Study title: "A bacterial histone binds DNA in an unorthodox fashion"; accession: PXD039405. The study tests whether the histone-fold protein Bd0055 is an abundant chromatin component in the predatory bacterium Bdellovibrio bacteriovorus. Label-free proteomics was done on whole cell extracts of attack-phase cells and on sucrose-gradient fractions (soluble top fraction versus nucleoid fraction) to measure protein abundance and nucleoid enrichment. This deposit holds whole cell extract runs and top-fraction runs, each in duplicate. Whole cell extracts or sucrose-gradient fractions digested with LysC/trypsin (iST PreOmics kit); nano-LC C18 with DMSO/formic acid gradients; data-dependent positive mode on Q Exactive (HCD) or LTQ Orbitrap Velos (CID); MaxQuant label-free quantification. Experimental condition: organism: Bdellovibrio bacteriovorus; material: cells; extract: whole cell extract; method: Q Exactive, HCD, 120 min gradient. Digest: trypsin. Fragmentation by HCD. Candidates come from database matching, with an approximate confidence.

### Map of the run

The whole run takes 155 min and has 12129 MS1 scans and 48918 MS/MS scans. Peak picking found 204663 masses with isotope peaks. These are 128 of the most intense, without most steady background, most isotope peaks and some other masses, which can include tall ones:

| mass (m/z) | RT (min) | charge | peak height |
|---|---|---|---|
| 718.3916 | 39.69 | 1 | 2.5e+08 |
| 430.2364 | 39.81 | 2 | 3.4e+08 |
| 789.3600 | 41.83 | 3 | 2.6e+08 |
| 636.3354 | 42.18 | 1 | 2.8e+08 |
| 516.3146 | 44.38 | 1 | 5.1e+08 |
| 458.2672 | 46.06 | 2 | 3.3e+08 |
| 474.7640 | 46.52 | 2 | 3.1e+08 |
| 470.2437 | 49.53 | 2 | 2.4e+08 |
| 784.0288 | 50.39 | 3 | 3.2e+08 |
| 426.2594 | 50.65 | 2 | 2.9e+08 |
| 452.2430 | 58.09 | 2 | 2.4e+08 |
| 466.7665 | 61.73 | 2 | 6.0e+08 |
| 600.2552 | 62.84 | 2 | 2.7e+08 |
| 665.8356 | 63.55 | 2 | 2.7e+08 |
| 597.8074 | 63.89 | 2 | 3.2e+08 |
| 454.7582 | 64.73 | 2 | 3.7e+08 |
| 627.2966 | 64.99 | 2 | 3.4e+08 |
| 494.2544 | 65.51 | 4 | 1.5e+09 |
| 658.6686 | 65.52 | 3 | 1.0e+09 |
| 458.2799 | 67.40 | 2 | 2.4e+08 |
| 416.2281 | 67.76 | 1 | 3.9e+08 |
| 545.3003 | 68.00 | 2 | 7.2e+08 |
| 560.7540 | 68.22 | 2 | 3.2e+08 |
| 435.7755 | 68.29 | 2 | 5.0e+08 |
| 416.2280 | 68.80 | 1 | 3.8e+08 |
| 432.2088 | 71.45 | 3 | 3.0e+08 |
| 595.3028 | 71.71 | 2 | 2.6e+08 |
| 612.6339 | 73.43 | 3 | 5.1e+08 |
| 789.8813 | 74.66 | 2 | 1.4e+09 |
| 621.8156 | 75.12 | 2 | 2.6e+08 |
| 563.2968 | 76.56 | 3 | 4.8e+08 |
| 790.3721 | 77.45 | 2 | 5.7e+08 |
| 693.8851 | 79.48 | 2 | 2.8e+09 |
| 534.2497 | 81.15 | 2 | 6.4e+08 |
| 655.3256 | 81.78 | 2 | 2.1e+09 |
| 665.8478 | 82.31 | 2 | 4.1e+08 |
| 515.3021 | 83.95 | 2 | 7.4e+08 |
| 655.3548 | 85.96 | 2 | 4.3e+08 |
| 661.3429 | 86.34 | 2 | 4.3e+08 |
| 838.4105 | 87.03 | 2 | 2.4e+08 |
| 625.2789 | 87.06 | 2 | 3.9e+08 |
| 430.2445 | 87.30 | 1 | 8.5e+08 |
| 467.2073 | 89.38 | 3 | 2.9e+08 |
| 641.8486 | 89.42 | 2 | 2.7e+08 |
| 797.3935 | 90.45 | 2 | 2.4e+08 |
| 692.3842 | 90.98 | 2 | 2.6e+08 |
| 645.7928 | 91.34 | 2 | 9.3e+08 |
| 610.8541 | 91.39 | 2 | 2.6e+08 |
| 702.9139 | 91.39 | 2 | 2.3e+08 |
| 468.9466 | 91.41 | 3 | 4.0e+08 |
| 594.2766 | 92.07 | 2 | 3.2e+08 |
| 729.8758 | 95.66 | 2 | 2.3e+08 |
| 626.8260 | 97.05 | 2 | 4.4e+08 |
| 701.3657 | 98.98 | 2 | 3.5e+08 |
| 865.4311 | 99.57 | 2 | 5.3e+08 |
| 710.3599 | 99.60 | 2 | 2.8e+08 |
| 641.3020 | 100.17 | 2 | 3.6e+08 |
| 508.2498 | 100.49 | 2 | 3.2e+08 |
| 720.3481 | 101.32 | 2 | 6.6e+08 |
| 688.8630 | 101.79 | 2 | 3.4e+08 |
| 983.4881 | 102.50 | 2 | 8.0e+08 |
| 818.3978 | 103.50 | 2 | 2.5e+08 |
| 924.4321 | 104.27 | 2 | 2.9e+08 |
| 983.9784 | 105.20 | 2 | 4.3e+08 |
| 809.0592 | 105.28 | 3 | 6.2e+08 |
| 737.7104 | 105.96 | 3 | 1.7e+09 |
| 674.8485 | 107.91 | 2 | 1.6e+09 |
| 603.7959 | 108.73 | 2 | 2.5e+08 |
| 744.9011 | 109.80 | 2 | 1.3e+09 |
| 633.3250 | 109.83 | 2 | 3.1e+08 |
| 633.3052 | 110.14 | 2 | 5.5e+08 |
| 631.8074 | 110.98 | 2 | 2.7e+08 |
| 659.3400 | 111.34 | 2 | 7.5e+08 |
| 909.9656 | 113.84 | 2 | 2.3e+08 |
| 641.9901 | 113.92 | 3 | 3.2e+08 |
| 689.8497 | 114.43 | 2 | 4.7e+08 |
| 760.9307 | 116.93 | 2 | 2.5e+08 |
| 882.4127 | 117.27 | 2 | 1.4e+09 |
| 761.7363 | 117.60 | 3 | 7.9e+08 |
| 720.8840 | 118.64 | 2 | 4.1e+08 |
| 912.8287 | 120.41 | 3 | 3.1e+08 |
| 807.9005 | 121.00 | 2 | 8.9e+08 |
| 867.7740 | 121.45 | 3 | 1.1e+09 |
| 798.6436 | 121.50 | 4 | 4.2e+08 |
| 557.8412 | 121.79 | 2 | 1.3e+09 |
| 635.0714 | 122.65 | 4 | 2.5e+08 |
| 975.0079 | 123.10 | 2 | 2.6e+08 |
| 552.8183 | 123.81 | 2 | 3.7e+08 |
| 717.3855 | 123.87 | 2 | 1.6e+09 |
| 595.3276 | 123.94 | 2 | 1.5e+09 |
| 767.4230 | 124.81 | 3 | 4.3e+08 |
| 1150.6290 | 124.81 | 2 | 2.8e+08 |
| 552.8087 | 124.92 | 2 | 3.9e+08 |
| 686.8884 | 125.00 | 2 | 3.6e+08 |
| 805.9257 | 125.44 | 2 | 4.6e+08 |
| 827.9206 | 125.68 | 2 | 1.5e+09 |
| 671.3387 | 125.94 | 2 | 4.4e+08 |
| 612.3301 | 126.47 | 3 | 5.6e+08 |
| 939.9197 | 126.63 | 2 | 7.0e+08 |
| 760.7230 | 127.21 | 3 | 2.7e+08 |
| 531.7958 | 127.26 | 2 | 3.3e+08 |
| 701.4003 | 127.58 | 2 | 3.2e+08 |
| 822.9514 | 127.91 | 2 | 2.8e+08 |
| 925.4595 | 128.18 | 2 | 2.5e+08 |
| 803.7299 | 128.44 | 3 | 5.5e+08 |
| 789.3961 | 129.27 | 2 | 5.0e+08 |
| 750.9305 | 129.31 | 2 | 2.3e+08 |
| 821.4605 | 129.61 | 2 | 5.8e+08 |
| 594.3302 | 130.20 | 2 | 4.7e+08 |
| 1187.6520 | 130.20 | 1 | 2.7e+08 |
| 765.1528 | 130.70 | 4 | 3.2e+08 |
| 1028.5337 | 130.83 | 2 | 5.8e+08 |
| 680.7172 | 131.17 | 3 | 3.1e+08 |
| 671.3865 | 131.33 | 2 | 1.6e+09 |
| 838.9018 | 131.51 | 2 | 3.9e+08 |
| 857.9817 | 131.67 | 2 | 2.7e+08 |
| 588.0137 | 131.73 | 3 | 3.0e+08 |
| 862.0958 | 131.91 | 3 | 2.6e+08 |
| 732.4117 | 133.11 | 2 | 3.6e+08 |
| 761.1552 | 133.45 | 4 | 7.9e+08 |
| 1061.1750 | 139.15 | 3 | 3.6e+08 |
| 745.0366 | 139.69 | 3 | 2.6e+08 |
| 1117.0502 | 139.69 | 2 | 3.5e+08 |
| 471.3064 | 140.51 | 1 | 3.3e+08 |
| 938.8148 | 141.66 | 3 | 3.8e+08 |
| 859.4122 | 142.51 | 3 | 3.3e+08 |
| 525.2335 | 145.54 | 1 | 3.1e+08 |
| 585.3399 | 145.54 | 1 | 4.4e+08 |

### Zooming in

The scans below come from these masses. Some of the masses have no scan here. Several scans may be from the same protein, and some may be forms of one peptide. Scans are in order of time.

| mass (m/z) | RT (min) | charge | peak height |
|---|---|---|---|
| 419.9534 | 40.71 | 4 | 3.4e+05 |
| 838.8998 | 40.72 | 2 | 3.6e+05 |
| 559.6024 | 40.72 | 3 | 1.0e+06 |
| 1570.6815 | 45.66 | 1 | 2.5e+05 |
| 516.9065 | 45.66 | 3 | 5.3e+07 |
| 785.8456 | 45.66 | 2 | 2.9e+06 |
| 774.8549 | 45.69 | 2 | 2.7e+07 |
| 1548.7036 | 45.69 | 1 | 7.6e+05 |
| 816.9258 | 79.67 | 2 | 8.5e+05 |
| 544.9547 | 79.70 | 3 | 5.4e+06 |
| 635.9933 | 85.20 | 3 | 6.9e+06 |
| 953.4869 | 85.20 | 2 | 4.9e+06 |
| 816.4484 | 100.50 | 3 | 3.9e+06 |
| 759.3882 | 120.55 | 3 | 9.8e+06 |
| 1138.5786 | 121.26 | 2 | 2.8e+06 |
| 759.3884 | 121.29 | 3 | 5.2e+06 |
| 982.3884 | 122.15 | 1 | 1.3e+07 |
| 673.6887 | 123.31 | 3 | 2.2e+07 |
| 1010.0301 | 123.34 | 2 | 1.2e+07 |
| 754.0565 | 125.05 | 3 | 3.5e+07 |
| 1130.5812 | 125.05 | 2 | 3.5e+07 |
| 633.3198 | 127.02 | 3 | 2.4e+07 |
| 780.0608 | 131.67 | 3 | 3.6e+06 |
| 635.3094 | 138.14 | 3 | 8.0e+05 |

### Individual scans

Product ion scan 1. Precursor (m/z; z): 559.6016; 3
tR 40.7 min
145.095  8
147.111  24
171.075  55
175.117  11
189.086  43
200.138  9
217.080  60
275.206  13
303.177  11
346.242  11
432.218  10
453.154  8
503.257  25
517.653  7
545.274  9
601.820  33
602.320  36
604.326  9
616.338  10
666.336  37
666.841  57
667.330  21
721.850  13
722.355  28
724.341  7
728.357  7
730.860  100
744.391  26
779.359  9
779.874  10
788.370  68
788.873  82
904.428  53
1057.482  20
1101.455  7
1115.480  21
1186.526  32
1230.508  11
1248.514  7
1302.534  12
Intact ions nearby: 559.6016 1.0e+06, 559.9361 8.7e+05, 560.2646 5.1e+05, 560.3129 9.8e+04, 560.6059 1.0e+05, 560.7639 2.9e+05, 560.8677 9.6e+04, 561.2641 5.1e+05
Annotated peaks: y1+ +K = 147.111, y2+ +K = 275.206, y3+ +A = 346.242, y5+ +EE = 604.326, y9++ = 545.274, y10++ +I = 601.820, y11++ +E = 666.336, y12++ +E = 730.860, y13++ +D = 788.370, b2+ +TD = 217.080, y12-H2O++ = 721.850, y12-NH3++ = 722.355, y13-H2O++ = 779.359, a2+ = 189.086, int AK = 200.138, y10++ isotope = 602.320, y11++ isotope = 666.841, y13++ isotope = 788.873
Assignment: TDEEIRAEEEEAKK (near certain, 99%)
Protein: ATP-dependent Clp protease ATP-binding subunit ClpX (clpX, Q6MH12)
Likely interfering peptide: NTC(cam)QLAEQR/2 at m/z 560.26, with y1+ = 175.117, y2+ = 303.177, y3+ = 432.218, y4+ = 503.257, y5+ = 616.338, y6+ = 744.391, y7+ = 904.428

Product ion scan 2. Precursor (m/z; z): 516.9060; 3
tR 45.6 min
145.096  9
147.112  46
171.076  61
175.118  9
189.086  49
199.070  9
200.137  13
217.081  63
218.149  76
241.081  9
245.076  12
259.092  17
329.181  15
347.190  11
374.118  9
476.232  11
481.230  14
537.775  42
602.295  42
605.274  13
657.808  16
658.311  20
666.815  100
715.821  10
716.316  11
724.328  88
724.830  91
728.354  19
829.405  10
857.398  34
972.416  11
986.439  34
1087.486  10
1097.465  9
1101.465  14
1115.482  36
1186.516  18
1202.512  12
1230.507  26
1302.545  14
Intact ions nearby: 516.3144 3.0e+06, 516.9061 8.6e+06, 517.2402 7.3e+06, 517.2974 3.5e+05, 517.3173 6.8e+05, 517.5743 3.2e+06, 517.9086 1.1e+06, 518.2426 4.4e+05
Relative to scan 1, this peptide measures about 128.09 Da lighter. Shared peaks include scan 1's b2+ and y1+. Moved by the same mass, divided by the ion's charge: scan 1's y3+ to 218.149 (y2+ here), y5+ to 476.232 (y4+ here), y9++ to 481.230 (y8++ here), y10++ to 537.775 (y9++ here), y11++ to 602.295 (y10++ here).
Annotated peaks: y1+ +K = 147.112, y2+ +A = 218.149, y3+ +E = 347.190, y4+ +E = 476.232, y5+ +E = 605.274, y8++ +RAE = 481.230, y9++ +I = 537.775, y10++ +E = 602.295, y11++ +E = 666.815, y12++ +D = 724.328, b2+ +TD = 217.081, b10+ = 1202.512, y2-H2O+ = 200.137, y3-H2O+ = 329.181, y11-H2O++ = 657.808, y12-NH3++ = 715.821, b2-H2O+ = 199.070, a2+ = 189.086, int EE-H2O = 241.081, int DE = 245.076, int EE = 259.092, int DEE = 374.118, y11-H2O++ isotope = 658.311, y12-NH3++ isotope = 716.316, y12++ isotope = 724.830
Assignment: TDEEIRAEEEEAK (near certain, 99%)
Protein: ATP-dependent Clp protease ATP-binding subunit ClpX (clpX, Q6MH12)

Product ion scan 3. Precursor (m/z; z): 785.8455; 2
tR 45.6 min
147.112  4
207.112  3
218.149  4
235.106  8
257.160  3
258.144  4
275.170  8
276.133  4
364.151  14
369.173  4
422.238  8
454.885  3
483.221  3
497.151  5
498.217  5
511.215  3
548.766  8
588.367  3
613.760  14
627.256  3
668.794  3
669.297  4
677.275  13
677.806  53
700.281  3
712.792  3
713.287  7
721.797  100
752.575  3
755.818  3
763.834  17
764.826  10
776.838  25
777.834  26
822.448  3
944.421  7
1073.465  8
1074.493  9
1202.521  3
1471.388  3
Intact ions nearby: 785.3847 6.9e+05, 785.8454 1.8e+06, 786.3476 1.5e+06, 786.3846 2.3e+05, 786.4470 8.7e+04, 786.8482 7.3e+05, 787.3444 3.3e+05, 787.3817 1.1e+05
Compared with scan 2, the neutral mass is about 21.98 Da heavier. Shared peaks include scan 2's b10+, y1+ and y2+. Shifted by that mass, divided by the ion's charge: that scan's y3+ to 369.173, y4+ to 498.217, y5+ to 627.256, y9++ to 548.766, y11++ to 677.806.
Annotated peaks: y1+ +K = 147.112, y2+ +A = 218.149, y3+ +E(na) = 369.173, y4+ +E = 498.217, y5+ +E = 627.256, y9++ = 548.766, y11++ +EE = 677.806, b8+ = 944.421, b9+ +E = 1073.465, b10+ +E = 1202.521, b11++ +E(na) = 677.275, b12++ +A = 712.792, y8-H2O++ = 483.221, y11-H2O++ = 668.794, y11-NH3++ = 669.297, precursor-H2O++ = 776.838
Assignment: TDEEIRAEEEEAK with a sodium ion in place of a proton (+21.982 Da); the site is not settled (very likely, 90%)
Protein: ATP-dependent Clp protease ATP-binding subunit ClpX (clpX, Q6MH12)

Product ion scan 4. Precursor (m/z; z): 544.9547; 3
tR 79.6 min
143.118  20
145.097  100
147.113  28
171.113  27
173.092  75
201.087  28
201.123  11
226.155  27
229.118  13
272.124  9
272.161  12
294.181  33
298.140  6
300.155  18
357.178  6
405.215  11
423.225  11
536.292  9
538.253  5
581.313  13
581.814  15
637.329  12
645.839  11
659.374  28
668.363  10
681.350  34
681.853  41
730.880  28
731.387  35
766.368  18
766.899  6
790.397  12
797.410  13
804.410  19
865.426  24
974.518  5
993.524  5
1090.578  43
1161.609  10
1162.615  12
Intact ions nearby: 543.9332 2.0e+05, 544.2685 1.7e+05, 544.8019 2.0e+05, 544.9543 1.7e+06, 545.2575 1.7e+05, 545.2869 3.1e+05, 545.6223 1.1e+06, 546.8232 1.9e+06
Annotated peaks: y1+ +K = 147.113, y2+ +F = 294.181, y3+ +E = 423.225, y4+ +D = 538.253, y5+ +V = 637.329, y6+ +E = 766.368, y7+ +V = 865.426, y8+ +K = 993.524, y9+ +P = 1090.578, y10+ +A = 1161.609, y10++ = 581.313, y11++ +E = 645.839, y12++ +A = 681.350, y13++ +V = 730.880, b2+ +TA = 173.092, b3+ +V = 272.161, y3-H2O+ = 405.215, a2+ = 145.097, int AV-CO = 143.118, int AV = 171.113, int AE = 201.087, int VE-CO = 201.123, int PK = 226.155, int VE = 229.118, int AEA = 272.124, int EAP = 298.140, int VAE = 300.155, int PKVEVD = 668.363, y10++ isotope = 581.814, y12++ isotope = 681.853, y13++ isotope = 731.387, y10+ isotope = 1162.615
Assignment: TAVAEAPKVEVDEFK (near certain, 99%)
Protein: Adventurous gliding motility protein T (aglT, Q6MPL6)

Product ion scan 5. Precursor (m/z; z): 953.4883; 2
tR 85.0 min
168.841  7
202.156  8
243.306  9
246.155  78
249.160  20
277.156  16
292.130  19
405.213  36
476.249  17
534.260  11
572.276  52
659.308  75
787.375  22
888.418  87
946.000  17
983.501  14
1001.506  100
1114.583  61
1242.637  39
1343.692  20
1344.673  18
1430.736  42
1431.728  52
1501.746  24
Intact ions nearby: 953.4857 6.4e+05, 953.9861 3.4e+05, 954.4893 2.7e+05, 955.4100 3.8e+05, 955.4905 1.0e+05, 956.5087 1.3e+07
Annotated peaks: y2+ +AR = 246.155, y5+ +PND = 572.276, y6+ +S = 659.308, y7+ +Q = 787.375, y8+ +T = 888.418, y9+ +L = 1001.506, y10+ +I = 1114.583, y11+ +Q = 1242.637, y12+ +T = 1343.692, y13+ +S = 1430.736, y14+ +A = 1501.746, b2+ +IY = 277.156, b3+ +Q = 405.213, b4+ +A = 476.249, b13+ = 1431.728, y9-H2O+ = 983.501, a2+ = 249.160, int YQ = 292.130
Assignment: IYQASTQILTQSPNDAR (near certain, 99%)
Protein: Adventurous gliding motility protein T (aglT, Q6MPL6)

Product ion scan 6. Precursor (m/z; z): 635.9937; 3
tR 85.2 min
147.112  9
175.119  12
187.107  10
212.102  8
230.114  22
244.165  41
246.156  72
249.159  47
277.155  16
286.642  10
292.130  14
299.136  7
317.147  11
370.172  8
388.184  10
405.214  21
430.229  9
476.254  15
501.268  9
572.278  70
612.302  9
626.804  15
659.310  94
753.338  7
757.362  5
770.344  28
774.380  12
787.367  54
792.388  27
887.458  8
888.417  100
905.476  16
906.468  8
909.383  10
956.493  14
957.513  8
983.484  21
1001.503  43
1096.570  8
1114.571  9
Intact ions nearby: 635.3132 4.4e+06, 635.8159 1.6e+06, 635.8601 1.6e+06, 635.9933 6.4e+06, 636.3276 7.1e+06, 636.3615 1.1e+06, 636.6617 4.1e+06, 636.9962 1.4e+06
The same neutral mass as scan 5, at another charge and at about the same time. Recurring here: scan 5's b3+, b4+, y2+, y5+, y6+, y7+, y8+ and y9+.
Annotated peaks: y1+ +R = 175.119, y2+ +A = 246.156, y5+ +PND = 572.278, y5++ = 286.642, y6+ +S = 659.310, y7+ +Q = 787.367, y8+ +T = 888.417, y9+ +L = 1001.503, b2+ +IY = 277.155, b3+ +Q = 405.214, b4+ +A = 476.254, b7+ +STQ = 792.388, b8+ +I = 905.476, y7-NH3+ = 770.344, y9-H2O+ = 983.484, y10-H2O+ = 1096.570, b3-NH3+ = 388.184, b7-H2O+ = 774.380, b8-H2O+ = 887.458, a2+ = 249.159, int PN = 212.102, int TQ = 230.114, int YQ = 292.130, int SPN = 299.136, int STQ = 317.147, int STQI = 430.229
Assignment: IYQASTQILTQSPNDAR (near certain, 99%)
Protein: Adventurous gliding motility protein T (aglT, Q6MPL6)

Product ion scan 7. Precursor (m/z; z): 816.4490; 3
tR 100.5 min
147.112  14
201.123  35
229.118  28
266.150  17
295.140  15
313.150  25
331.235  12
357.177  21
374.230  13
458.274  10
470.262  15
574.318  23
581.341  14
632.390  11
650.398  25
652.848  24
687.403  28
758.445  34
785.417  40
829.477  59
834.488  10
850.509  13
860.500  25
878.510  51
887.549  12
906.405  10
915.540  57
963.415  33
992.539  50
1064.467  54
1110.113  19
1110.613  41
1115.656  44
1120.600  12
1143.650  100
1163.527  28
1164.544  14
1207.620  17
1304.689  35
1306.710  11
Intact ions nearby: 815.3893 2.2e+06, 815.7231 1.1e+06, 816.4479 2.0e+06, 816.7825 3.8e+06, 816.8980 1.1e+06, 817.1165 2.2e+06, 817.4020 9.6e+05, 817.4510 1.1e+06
Annotated peaks: y1+ +K = 147.112, y3+ +AI = 331.235, y5+ +NE = 574.318, y6+ +L = 687.403, y7+ +A = 758.445, y8+ +A = 829.477, y9+ +Y = 992.539, y10+ +Q = 1120.600, y11+ +S = 1207.620, y12+ +P = 1304.689, y12++ = 652.848, y15++ +PPA = 785.417, y21++ = 1110.113, b2+ +VE = 229.118, b5+ +PVR = 581.341, b8+ +PVT = 878.510, b11+ +PPA = 1143.650, b8-H2O+ = 860.500, a2+ = 201.123, a8+ = 850.509, a11+ = 1115.656, int PPA = 266.150, int PSQ-H2O = 295.140, int PSQ = 313.150, int PVRPVT = 650.398, y21++ isotope = 1110.613
Assignment: VEPVRPVTPPAPSQYAALNEAIK (near certain, 99%)
Protein: Adventurous gliding motility protein T (aglT, Q6MPL6)
Likely interfering peptide: ADLGLVTGGAENDLC(cam)K/2 at m/z 816.90, with b4+ = 357.177, b5+ = 470.262, y9+ = 963.415, y10+ = 1064.467

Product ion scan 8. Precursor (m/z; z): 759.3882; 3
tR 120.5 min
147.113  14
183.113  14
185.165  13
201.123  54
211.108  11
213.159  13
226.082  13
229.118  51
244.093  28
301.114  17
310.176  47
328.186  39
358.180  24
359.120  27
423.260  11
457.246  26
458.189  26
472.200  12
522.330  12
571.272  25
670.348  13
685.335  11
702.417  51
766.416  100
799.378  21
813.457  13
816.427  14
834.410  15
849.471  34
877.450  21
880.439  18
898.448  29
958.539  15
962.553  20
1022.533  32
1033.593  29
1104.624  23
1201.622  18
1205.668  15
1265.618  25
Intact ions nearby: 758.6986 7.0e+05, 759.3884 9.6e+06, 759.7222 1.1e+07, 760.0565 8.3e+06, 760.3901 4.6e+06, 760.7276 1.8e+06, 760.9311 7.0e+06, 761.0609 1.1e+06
Annotated peaks: y1+ +K = 147.113, y2+ +Y = 310.176, y4+ +LV = 522.330, y6+ +PM(ox) = 766.416, y9+ +GAQ = 1022.533, y11+ +NE = 1265.618, b2+ +EV = 229.118, b3+ +V = 328.186, b6+ +IDE = 685.335, b7+ +N = 799.378, b8+ +V = 898.448, y6-CH4SO+ = 702.417, y7-NH3+ = 877.450, y9-CH4SO+ = 958.539, y11-CH4SO+ = 1201.622, b2-H2O+ = 211.108, b4-H2O+ = 423.260, b8-H2O+ = 880.439, a2+ = 201.123, int VI-CO = 185.165, int VI = 213.159, int EN-H2O = 226.082, int EN = 244.093, int NEG = 301.114, int PM(ox)L = 358.180, int DEN = 359.120, int PM(ox)LV = 457.246, int DENV = 458.189, int IDEN = 472.200
Assignment: EVVIDENVINEGAQPM(ox)LVYK (near certain, 99%)
Protein: ATP-dependent Clp protease ATP-binding subunit ClpX (clpX, Q6MH12)

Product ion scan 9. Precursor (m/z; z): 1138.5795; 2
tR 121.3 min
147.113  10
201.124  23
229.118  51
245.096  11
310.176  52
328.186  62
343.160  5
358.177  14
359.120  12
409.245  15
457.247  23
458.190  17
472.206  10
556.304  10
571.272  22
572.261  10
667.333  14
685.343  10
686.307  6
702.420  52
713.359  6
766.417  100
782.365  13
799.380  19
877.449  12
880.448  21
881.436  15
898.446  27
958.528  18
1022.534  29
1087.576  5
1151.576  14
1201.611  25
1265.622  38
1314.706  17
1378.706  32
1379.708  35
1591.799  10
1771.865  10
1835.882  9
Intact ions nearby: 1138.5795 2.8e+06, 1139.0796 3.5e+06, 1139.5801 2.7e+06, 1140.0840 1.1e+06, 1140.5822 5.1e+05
Same neutral mass as scan 8, at another charge. Shared peaks include that scan's b6+, b7+, b8+, y1+, y2+, y6+, y9+ and y11+.
Annotated peaks: y1+ +K = 147.113, y2+ +Y = 310.176, y3+ +V = 409.245, y6+ +PM(ox)L = 766.417, y9+ +GAQ = 1022.534, y10+ +E = 1151.576, y11+ +N = 1265.622, y12+ +I = 1378.706, y14+ +NV = 1591.799, y16+ +DE = 1835.882, b2+ +EV = 229.118, b3+ +V = 328.186, b5+ +ID = 556.304, b6+ +E = 685.343, b7+ +N = 799.380, b8+ +V = 898.446, y6-CH4SO+ = 702.420, y7-NH3+ = 877.449, y10-CH4SO+ = 1087.576, y12-CH4SO+ = 1314.706, b6-H2O+ = 667.333, b7-NH3+ = 782.365, b8-H2O+ = 880.448, b8-NH3+ = 881.436, a2+ = 201.124, int PM(ox) = 245.096, int ENV = 343.160, int PM(ox)L = 358.177, int DEN = 359.120, int PM(ox)LV = 457.247, int DENV = 458.190, int IDEN = 472.206, y12+ isotope = 1379.708
Assignment: EVVIDENVINEGAQPM(ox)LVYK (near certain, 99%)
Protein: ATP-dependent Clp protease ATP-binding subunit ClpX (clpX, Q6MH12)

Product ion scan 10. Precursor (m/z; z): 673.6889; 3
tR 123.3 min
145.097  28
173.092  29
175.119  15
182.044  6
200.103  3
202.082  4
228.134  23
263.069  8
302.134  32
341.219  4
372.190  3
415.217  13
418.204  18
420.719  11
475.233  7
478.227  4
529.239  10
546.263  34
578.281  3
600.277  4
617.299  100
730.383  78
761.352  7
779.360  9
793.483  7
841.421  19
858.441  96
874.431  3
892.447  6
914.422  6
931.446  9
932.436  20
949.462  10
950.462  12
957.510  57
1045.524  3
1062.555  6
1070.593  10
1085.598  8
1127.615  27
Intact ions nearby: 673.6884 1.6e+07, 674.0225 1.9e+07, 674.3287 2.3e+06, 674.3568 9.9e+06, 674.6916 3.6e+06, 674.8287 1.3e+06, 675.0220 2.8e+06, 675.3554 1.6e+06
Annotated peaks: y1+ +R = 175.119, y3+ +NE = 418.204, y4+ +Q = 546.263, y5+ +A = 617.299, y6+ +L = 730.383, y7+ +Q = 858.441, y8+ +V = 957.510, y9+ +I = 1070.593, y10+ +G = 1127.615, b2+ +TA = 173.092, b3+ +E = 302.134, b4+ +L = 415.217, b5+ +Y = 578.281, b7+ +SN = 779.360, b8+ +L = 892.447, b9+ +G = 949.462, b10+ +I = 1062.555, y4-NH3+ = 529.239, y5-NH3+ = 600.277, y7-NH3+ = 841.421, y7-H2O++ = 420.719, b7-H2O+ = 761.352, b8-H2O+ = 874.431, b9-H2O+ = 931.446, b9-NH3+ = 932.436, b10-NH3+ = 1045.524, a2+ = 145.097, int AQ = 200.103, int SN = 202.082, int NL = 228.134, int IVQ = 341.219, int SNLG = 372.190, int LYSN = 478.227, b9+ isotope = 950.462
Assignment: TAELYSNLGIVQLAQNER (near certain, 99%)
Protein: Adventurous gliding motility protein T (aglT, Q6MPL6)

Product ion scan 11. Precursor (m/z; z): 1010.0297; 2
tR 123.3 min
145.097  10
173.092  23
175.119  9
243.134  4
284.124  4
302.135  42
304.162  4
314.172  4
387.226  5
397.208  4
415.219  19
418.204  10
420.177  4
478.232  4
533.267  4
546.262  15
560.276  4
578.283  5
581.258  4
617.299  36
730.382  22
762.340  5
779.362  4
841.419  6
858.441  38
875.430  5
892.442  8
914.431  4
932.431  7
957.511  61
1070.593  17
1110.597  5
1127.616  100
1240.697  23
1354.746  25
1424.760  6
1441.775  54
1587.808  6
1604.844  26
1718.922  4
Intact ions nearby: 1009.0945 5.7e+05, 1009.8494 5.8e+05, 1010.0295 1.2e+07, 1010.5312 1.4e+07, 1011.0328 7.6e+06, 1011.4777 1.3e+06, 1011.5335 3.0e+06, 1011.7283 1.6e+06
Same neutral mass as scan 10, in a different charge state and at about the same time. Recurring here: that scan's y3+, y4+, y5+, y6+, y7+, y8+, y9+ and y10+.
Annotated peaks: y1+ +R = 175.119, y2+ +E = 304.162, y3+ +N = 418.204, y4+ +Q = 546.262, y5+ +A = 617.299, y6+ +L = 730.382, y7+ +Q = 858.441, y8+ +V = 957.511, y9+ +I = 1070.593, y10+ +G = 1127.616, y11+ +L = 1240.697, y12+ +N = 1354.746, y13+ +S = 1441.775, y14+ +Y = 1604.844, b2+ +TA = 173.092, b3+ +E = 302.135, b4+ +L = 415.219, b5+ +Y = 578.283, b7+ +SN = 779.362, b8+ +L = 892.442, y7-NH3+ = 841.419, y10-NH3+ = 1110.597, y13-NH3+ = 1424.760, y14-NH3+ = 1587.808, b3-H2O+ = 284.124, b4-H2O+ = 397.208, b5-H2O+ = 560.276, b9-NH3+ = 932.431, a2+ = 145.097, a4+ = 387.226, int EL = 243.134, int AEL = 314.172, int LYSN = 478.232
Assignment: TAELYSNLGIVQLAQNER (near certain, 99%)
Protein: Adventurous gliding motility protein T (aglT, Q6MPL6)

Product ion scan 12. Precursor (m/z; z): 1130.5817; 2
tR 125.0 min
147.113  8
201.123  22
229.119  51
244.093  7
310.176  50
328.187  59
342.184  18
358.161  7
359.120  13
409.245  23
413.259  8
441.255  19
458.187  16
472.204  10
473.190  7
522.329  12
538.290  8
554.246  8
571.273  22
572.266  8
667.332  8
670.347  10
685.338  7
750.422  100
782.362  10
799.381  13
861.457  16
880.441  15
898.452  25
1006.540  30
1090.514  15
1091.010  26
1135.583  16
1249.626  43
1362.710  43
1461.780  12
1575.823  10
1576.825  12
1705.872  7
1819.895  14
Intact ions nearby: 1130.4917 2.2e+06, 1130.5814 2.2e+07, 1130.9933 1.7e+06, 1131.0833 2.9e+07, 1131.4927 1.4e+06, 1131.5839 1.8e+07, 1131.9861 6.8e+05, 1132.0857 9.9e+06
Against scan 8, the neutral mass is about 15.99 Da lighter. Shared peaks include that scan's b2+, b3+, b6+, b7+, b8+, y1+, y2+ and y4+. Moved by the same mass: scan 8's y6+ to 750.422, y9+ to 1006.540, y11+ to 1249.626.
Annotated peaks: y1+ +K = 147.113, y2+ +Y = 310.176, y3+ +V = 409.245, y4+ +L = 522.329, y6+ +PM = 750.422, y9+ +GAQ = 1006.540, y10+ +E = 1135.583, y11+ +N = 1249.626, y12+ +I = 1362.710, y13+ +V = 1461.780, y14+ +N = 1575.823, y16+ +DE = 1819.895, b2+ +EV = 229.119, b3+ +V = 328.187, b6+ +IDE = 685.338, b7+ +N = 799.381, b8+ +V = 898.452, y7-NH3+ = 861.457, b5-H2O+ = 538.290, b6-H2O+ = 667.332, b7-NH3+ = 782.362, b8-H2O+ = 880.441, a2+ = 201.123, int EN = 244.093, int PML = 342.184, int IDE = 358.161, int DEN = 359.120, int PMLV = 441.255, int DENV = 458.187, int IDEN = 472.204, y14+ isotope = 1576.825
Assignment: EVVIDENVINEGAQPMLVYK (near certain, 99%)
Protein: ATP-dependent Clp protease ATP-binding subunit ClpX (clpX, Q6MH12)

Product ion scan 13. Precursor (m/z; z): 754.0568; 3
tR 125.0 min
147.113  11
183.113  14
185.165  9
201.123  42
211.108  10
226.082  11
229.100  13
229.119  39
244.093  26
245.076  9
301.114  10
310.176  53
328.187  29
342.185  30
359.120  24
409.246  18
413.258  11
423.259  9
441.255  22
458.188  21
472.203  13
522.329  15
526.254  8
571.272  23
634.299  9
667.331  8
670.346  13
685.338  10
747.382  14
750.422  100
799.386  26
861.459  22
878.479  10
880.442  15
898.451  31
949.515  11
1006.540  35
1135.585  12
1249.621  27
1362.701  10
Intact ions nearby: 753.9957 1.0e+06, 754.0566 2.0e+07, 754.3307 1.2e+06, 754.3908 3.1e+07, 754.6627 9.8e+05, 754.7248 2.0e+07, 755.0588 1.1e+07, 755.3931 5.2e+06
The same neutral mass as scan 12, at another charge and at about the same time. The peaks in common include that scan's y2+, y3+, y4+, y6+, y9+, y10+, y11+ and y12+.
Annotated peaks: y1+ +K = 147.113, y2+ +Y = 310.176, y3+ +V = 409.246, y4+ +L = 522.329, y6+ +PM = 750.422, y7+ +Q = 878.479, y8+ +A = 949.515, y9+ +G = 1006.540, y10+ +E = 1135.585, y11+ +N = 1249.621, y12+ +I = 1362.701, b2+ +EV = 229.119, b3+ +V = 328.187, b6+ +IDE = 685.338, b7+ +N = 799.386, b8+ +V = 898.451, y7-NH3+ = 861.459, b2-H2O+ = 211.108, b4-H2O+ = 423.259, b6-H2O+ = 667.331, b8-H2O+ = 880.442, a2+ = 201.123, int EN-H2O = 226.082, int PM = 229.100, int EN = 244.093, int DE = 245.076, int NEG = 301.114, int PML = 342.185, int DEN = 359.120, int PMLV = 441.255, int DENV = 458.188, int IDEN = 472.203
Assignment: EVVIDENVINEGAQPMLVYK (near certain, 99%)
Protein: ATP-dependent Clp protease ATP-binding subunit ClpX (clpX, Q6MH12)

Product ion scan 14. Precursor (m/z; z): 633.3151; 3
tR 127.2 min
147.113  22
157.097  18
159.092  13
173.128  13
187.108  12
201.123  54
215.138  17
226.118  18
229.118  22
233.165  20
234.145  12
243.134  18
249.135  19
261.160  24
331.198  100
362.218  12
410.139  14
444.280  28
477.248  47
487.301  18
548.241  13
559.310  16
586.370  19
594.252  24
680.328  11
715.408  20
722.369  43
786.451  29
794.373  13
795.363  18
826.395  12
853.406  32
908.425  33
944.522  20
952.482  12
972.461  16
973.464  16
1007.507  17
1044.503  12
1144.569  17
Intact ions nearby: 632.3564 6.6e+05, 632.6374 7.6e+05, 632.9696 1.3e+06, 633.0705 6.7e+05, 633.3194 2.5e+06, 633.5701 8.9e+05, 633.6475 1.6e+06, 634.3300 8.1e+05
Annotated peaks: y1+ +K = 147.113, y2+ +S = 234.145, y3+ +P = 331.198, y4+ +I = 444.280, y5+ +D = 559.310, y6+ +Y = 722.369, y7+ +M = 853.406, y8+ +V = 952.482, b2+ +GV = 157.097, int MYD = 410.139
Assignment: GVLETAM(ox)LDVMYDIPSK (near certain, 98%)
Protein: ATP-dependent Clp protease ATP-binding subunit ClpX (clpX, Q6MH12)

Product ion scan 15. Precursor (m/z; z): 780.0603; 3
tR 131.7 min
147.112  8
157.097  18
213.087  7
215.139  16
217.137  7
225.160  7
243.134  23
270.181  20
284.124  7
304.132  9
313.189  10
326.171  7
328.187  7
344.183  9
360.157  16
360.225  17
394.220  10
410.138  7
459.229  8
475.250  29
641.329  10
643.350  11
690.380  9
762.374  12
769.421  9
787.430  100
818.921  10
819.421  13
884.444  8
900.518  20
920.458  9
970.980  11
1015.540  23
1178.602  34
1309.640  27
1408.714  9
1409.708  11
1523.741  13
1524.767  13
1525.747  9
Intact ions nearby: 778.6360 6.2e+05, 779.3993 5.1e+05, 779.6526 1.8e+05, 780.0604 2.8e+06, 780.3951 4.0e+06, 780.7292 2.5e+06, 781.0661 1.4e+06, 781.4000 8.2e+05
Annotated peaks: y1+ +K = 147.112, y3+ +NV = 360.225, y4+ +N(deam) = 475.250, y6+ +SK = 690.380, y7+ +P = 787.430, y7++ = 394.220, y8+ +I = 900.518, y9+ +D = 1015.540, y10+ +Y = 1178.602, y11+ +M = 1309.640, y12+ +V = 1408.714, y13+ +D = 1523.741, y13++ = 762.374, y14++ +L = 818.921, y15++ +M = 884.444, b2+ +GV = 157.097, b3+ +L = 270.181, y7-H2O+ = 769.421, int LE-CO = 215.139, int LE = 243.134, int TAM = 304.132, int PSK = 313.189, int DIP = 326.171, int LDV = 328.187, int LET = 344.183, int MLD = 360.157, int MYD = 410.138, int MLDV = 459.229, int PSKN(deam)NV = 641.329, y14++ isotope = 819.421, y12+ isotope = 1409.708
Assignment: GVLETAMLDVMYDIPSKN(deam)NVK (very likely, 90%) or GVLETAMLDVMYDIPSKNN(deam)VK (long shot, 5%)
Positional isomers that this scan does not fully resolve.
Protein: ATP-dependent Clp protease ATP-binding subunit ClpX (clpX, Q6MH12)

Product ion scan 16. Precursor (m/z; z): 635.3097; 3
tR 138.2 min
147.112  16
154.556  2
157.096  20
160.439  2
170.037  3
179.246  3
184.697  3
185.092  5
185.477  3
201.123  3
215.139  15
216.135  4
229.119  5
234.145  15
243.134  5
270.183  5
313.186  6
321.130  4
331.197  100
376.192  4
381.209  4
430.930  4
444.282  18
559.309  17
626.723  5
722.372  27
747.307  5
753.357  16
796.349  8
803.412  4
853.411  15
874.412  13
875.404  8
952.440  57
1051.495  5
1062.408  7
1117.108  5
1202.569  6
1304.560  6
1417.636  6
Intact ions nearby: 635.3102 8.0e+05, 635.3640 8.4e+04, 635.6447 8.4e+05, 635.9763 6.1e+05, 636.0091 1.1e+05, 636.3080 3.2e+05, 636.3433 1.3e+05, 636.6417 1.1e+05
Compared with scan 14, this peptide measures about 5.98 Da heavier. Recurring here: that scan's b2+, y1+, y2+, y3+, y4+, y5+, y6+ and y7+.
Annotated peaks: y1+ +K = 147.112, y2+ +S = 234.145, y3+ +P = 331.197, y4+ +I = 444.282, y5+ +D = 559.309, y6+ +Y = 722.372, y7+ +M = 853.411, y10+ +LD(na)V = 1202.569, y13++ +TAM = 753.357, y15++ +LE = 874.412, b2+ +GV = 157.096, b3+ +L = 270.183, b9+ = 952.440, b10+ +V = 1051.495, y2-H2O+ = 216.135, y3-H2O+ = 313.186, b4-H2O+ = 381.209, int PS = 185.092, int DI-CO = 201.123, int LE-CO = 215.139, int DI = 229.119, int LE = 243.134
Assignment: GVLETAMLDVMYDIPSK with a sodium ion in place of a proton (+21.982 Da); the site is not settled (very likely, 90%)
Protein: ATP-dependent Clp protease ATP-binding subunit ClpX (clpX, Q6MH12)

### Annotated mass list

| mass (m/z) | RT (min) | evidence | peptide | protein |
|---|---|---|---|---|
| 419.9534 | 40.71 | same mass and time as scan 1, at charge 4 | TDEEIRAEEEEAKK | clpX |
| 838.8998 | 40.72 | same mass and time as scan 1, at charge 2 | TDEEIRAEEEEAKK | clpX |
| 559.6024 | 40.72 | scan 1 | TDEEIRAEEEEAKK | clpX |
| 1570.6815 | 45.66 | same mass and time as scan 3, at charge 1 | TDEEIRAEEEEAK with a sodium ion in place of a proton (+21.982 Da); the site is not settled | clpX |
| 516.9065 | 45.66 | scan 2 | TDEEIRAEEEEAK | clpX |
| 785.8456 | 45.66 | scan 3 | TDEEIRAEEEEAK with a sodium ion in place of a proton (+21.982 Da) (unlocalised) | clpX |
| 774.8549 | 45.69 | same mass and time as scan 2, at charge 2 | TDEEIRAEEEEAK | clpX |
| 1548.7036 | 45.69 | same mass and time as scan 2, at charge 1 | TDEEIRAEEEEAK | clpX |
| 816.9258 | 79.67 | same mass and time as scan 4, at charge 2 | TAVAEAPKVEVDEFK | aglT |
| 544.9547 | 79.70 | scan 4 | TAVAEAPKVEVDEFK | aglT |
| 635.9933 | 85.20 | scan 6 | IYQASTQILTQSPNDAR | aglT |
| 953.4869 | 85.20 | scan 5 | IYQASTQILTQSPNDAR | aglT |
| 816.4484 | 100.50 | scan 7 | VEPVRPVTPPAPSQYAALNEAIK | aglT |
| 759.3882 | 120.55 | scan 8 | EVVIDENVINEGAQPM(ox)LVYK | clpX |
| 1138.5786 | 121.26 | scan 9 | EVVIDENVINEGAQPM(ox)LVYK | clpX |
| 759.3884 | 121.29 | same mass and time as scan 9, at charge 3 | EVVIDENVINEGAQPM(ox)LVYK | clpX |
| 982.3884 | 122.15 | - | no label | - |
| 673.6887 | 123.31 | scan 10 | TAELYSNLGIVQLAQNER | aglT |
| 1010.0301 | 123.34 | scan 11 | TAELYSNLGIVQLAQNER | aglT |
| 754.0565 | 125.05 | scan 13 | EVVIDENVINEGAQPMLVYK | clpX |
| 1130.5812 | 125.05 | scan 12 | EVVIDENVINEGAQPMLVYK | clpX |
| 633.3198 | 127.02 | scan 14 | GVLETAM(ox)LDVMYDIPSK | clpX |
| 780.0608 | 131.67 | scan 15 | GVLETAMLDVMYDIPSKN(deam)NVK (site uncertain) | clpX |
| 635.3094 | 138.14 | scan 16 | GVLETAMLDVMYDIPSK with a sodium ion in place of a proton (+21.982 Da) (unlocalised) | clpX |

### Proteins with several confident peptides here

- Scans 1, 2, 3, 8, 9, 12, 13, 14, 15 and 16: 5 peptides of ATP-dependent Clp protease ATP-binding subunit ClpX (clpX, Q6MH12). These scans cover residues 373-427 of its 431 residues.
- Scans 4, 5, 6, 7, 10 and 11: 4 peptides of Adventurous gliding motility protein T (aglT, Q6MPL6). These scans cover residues 30-44, 49-71, 78-94 and 126-143 of its 281 residues.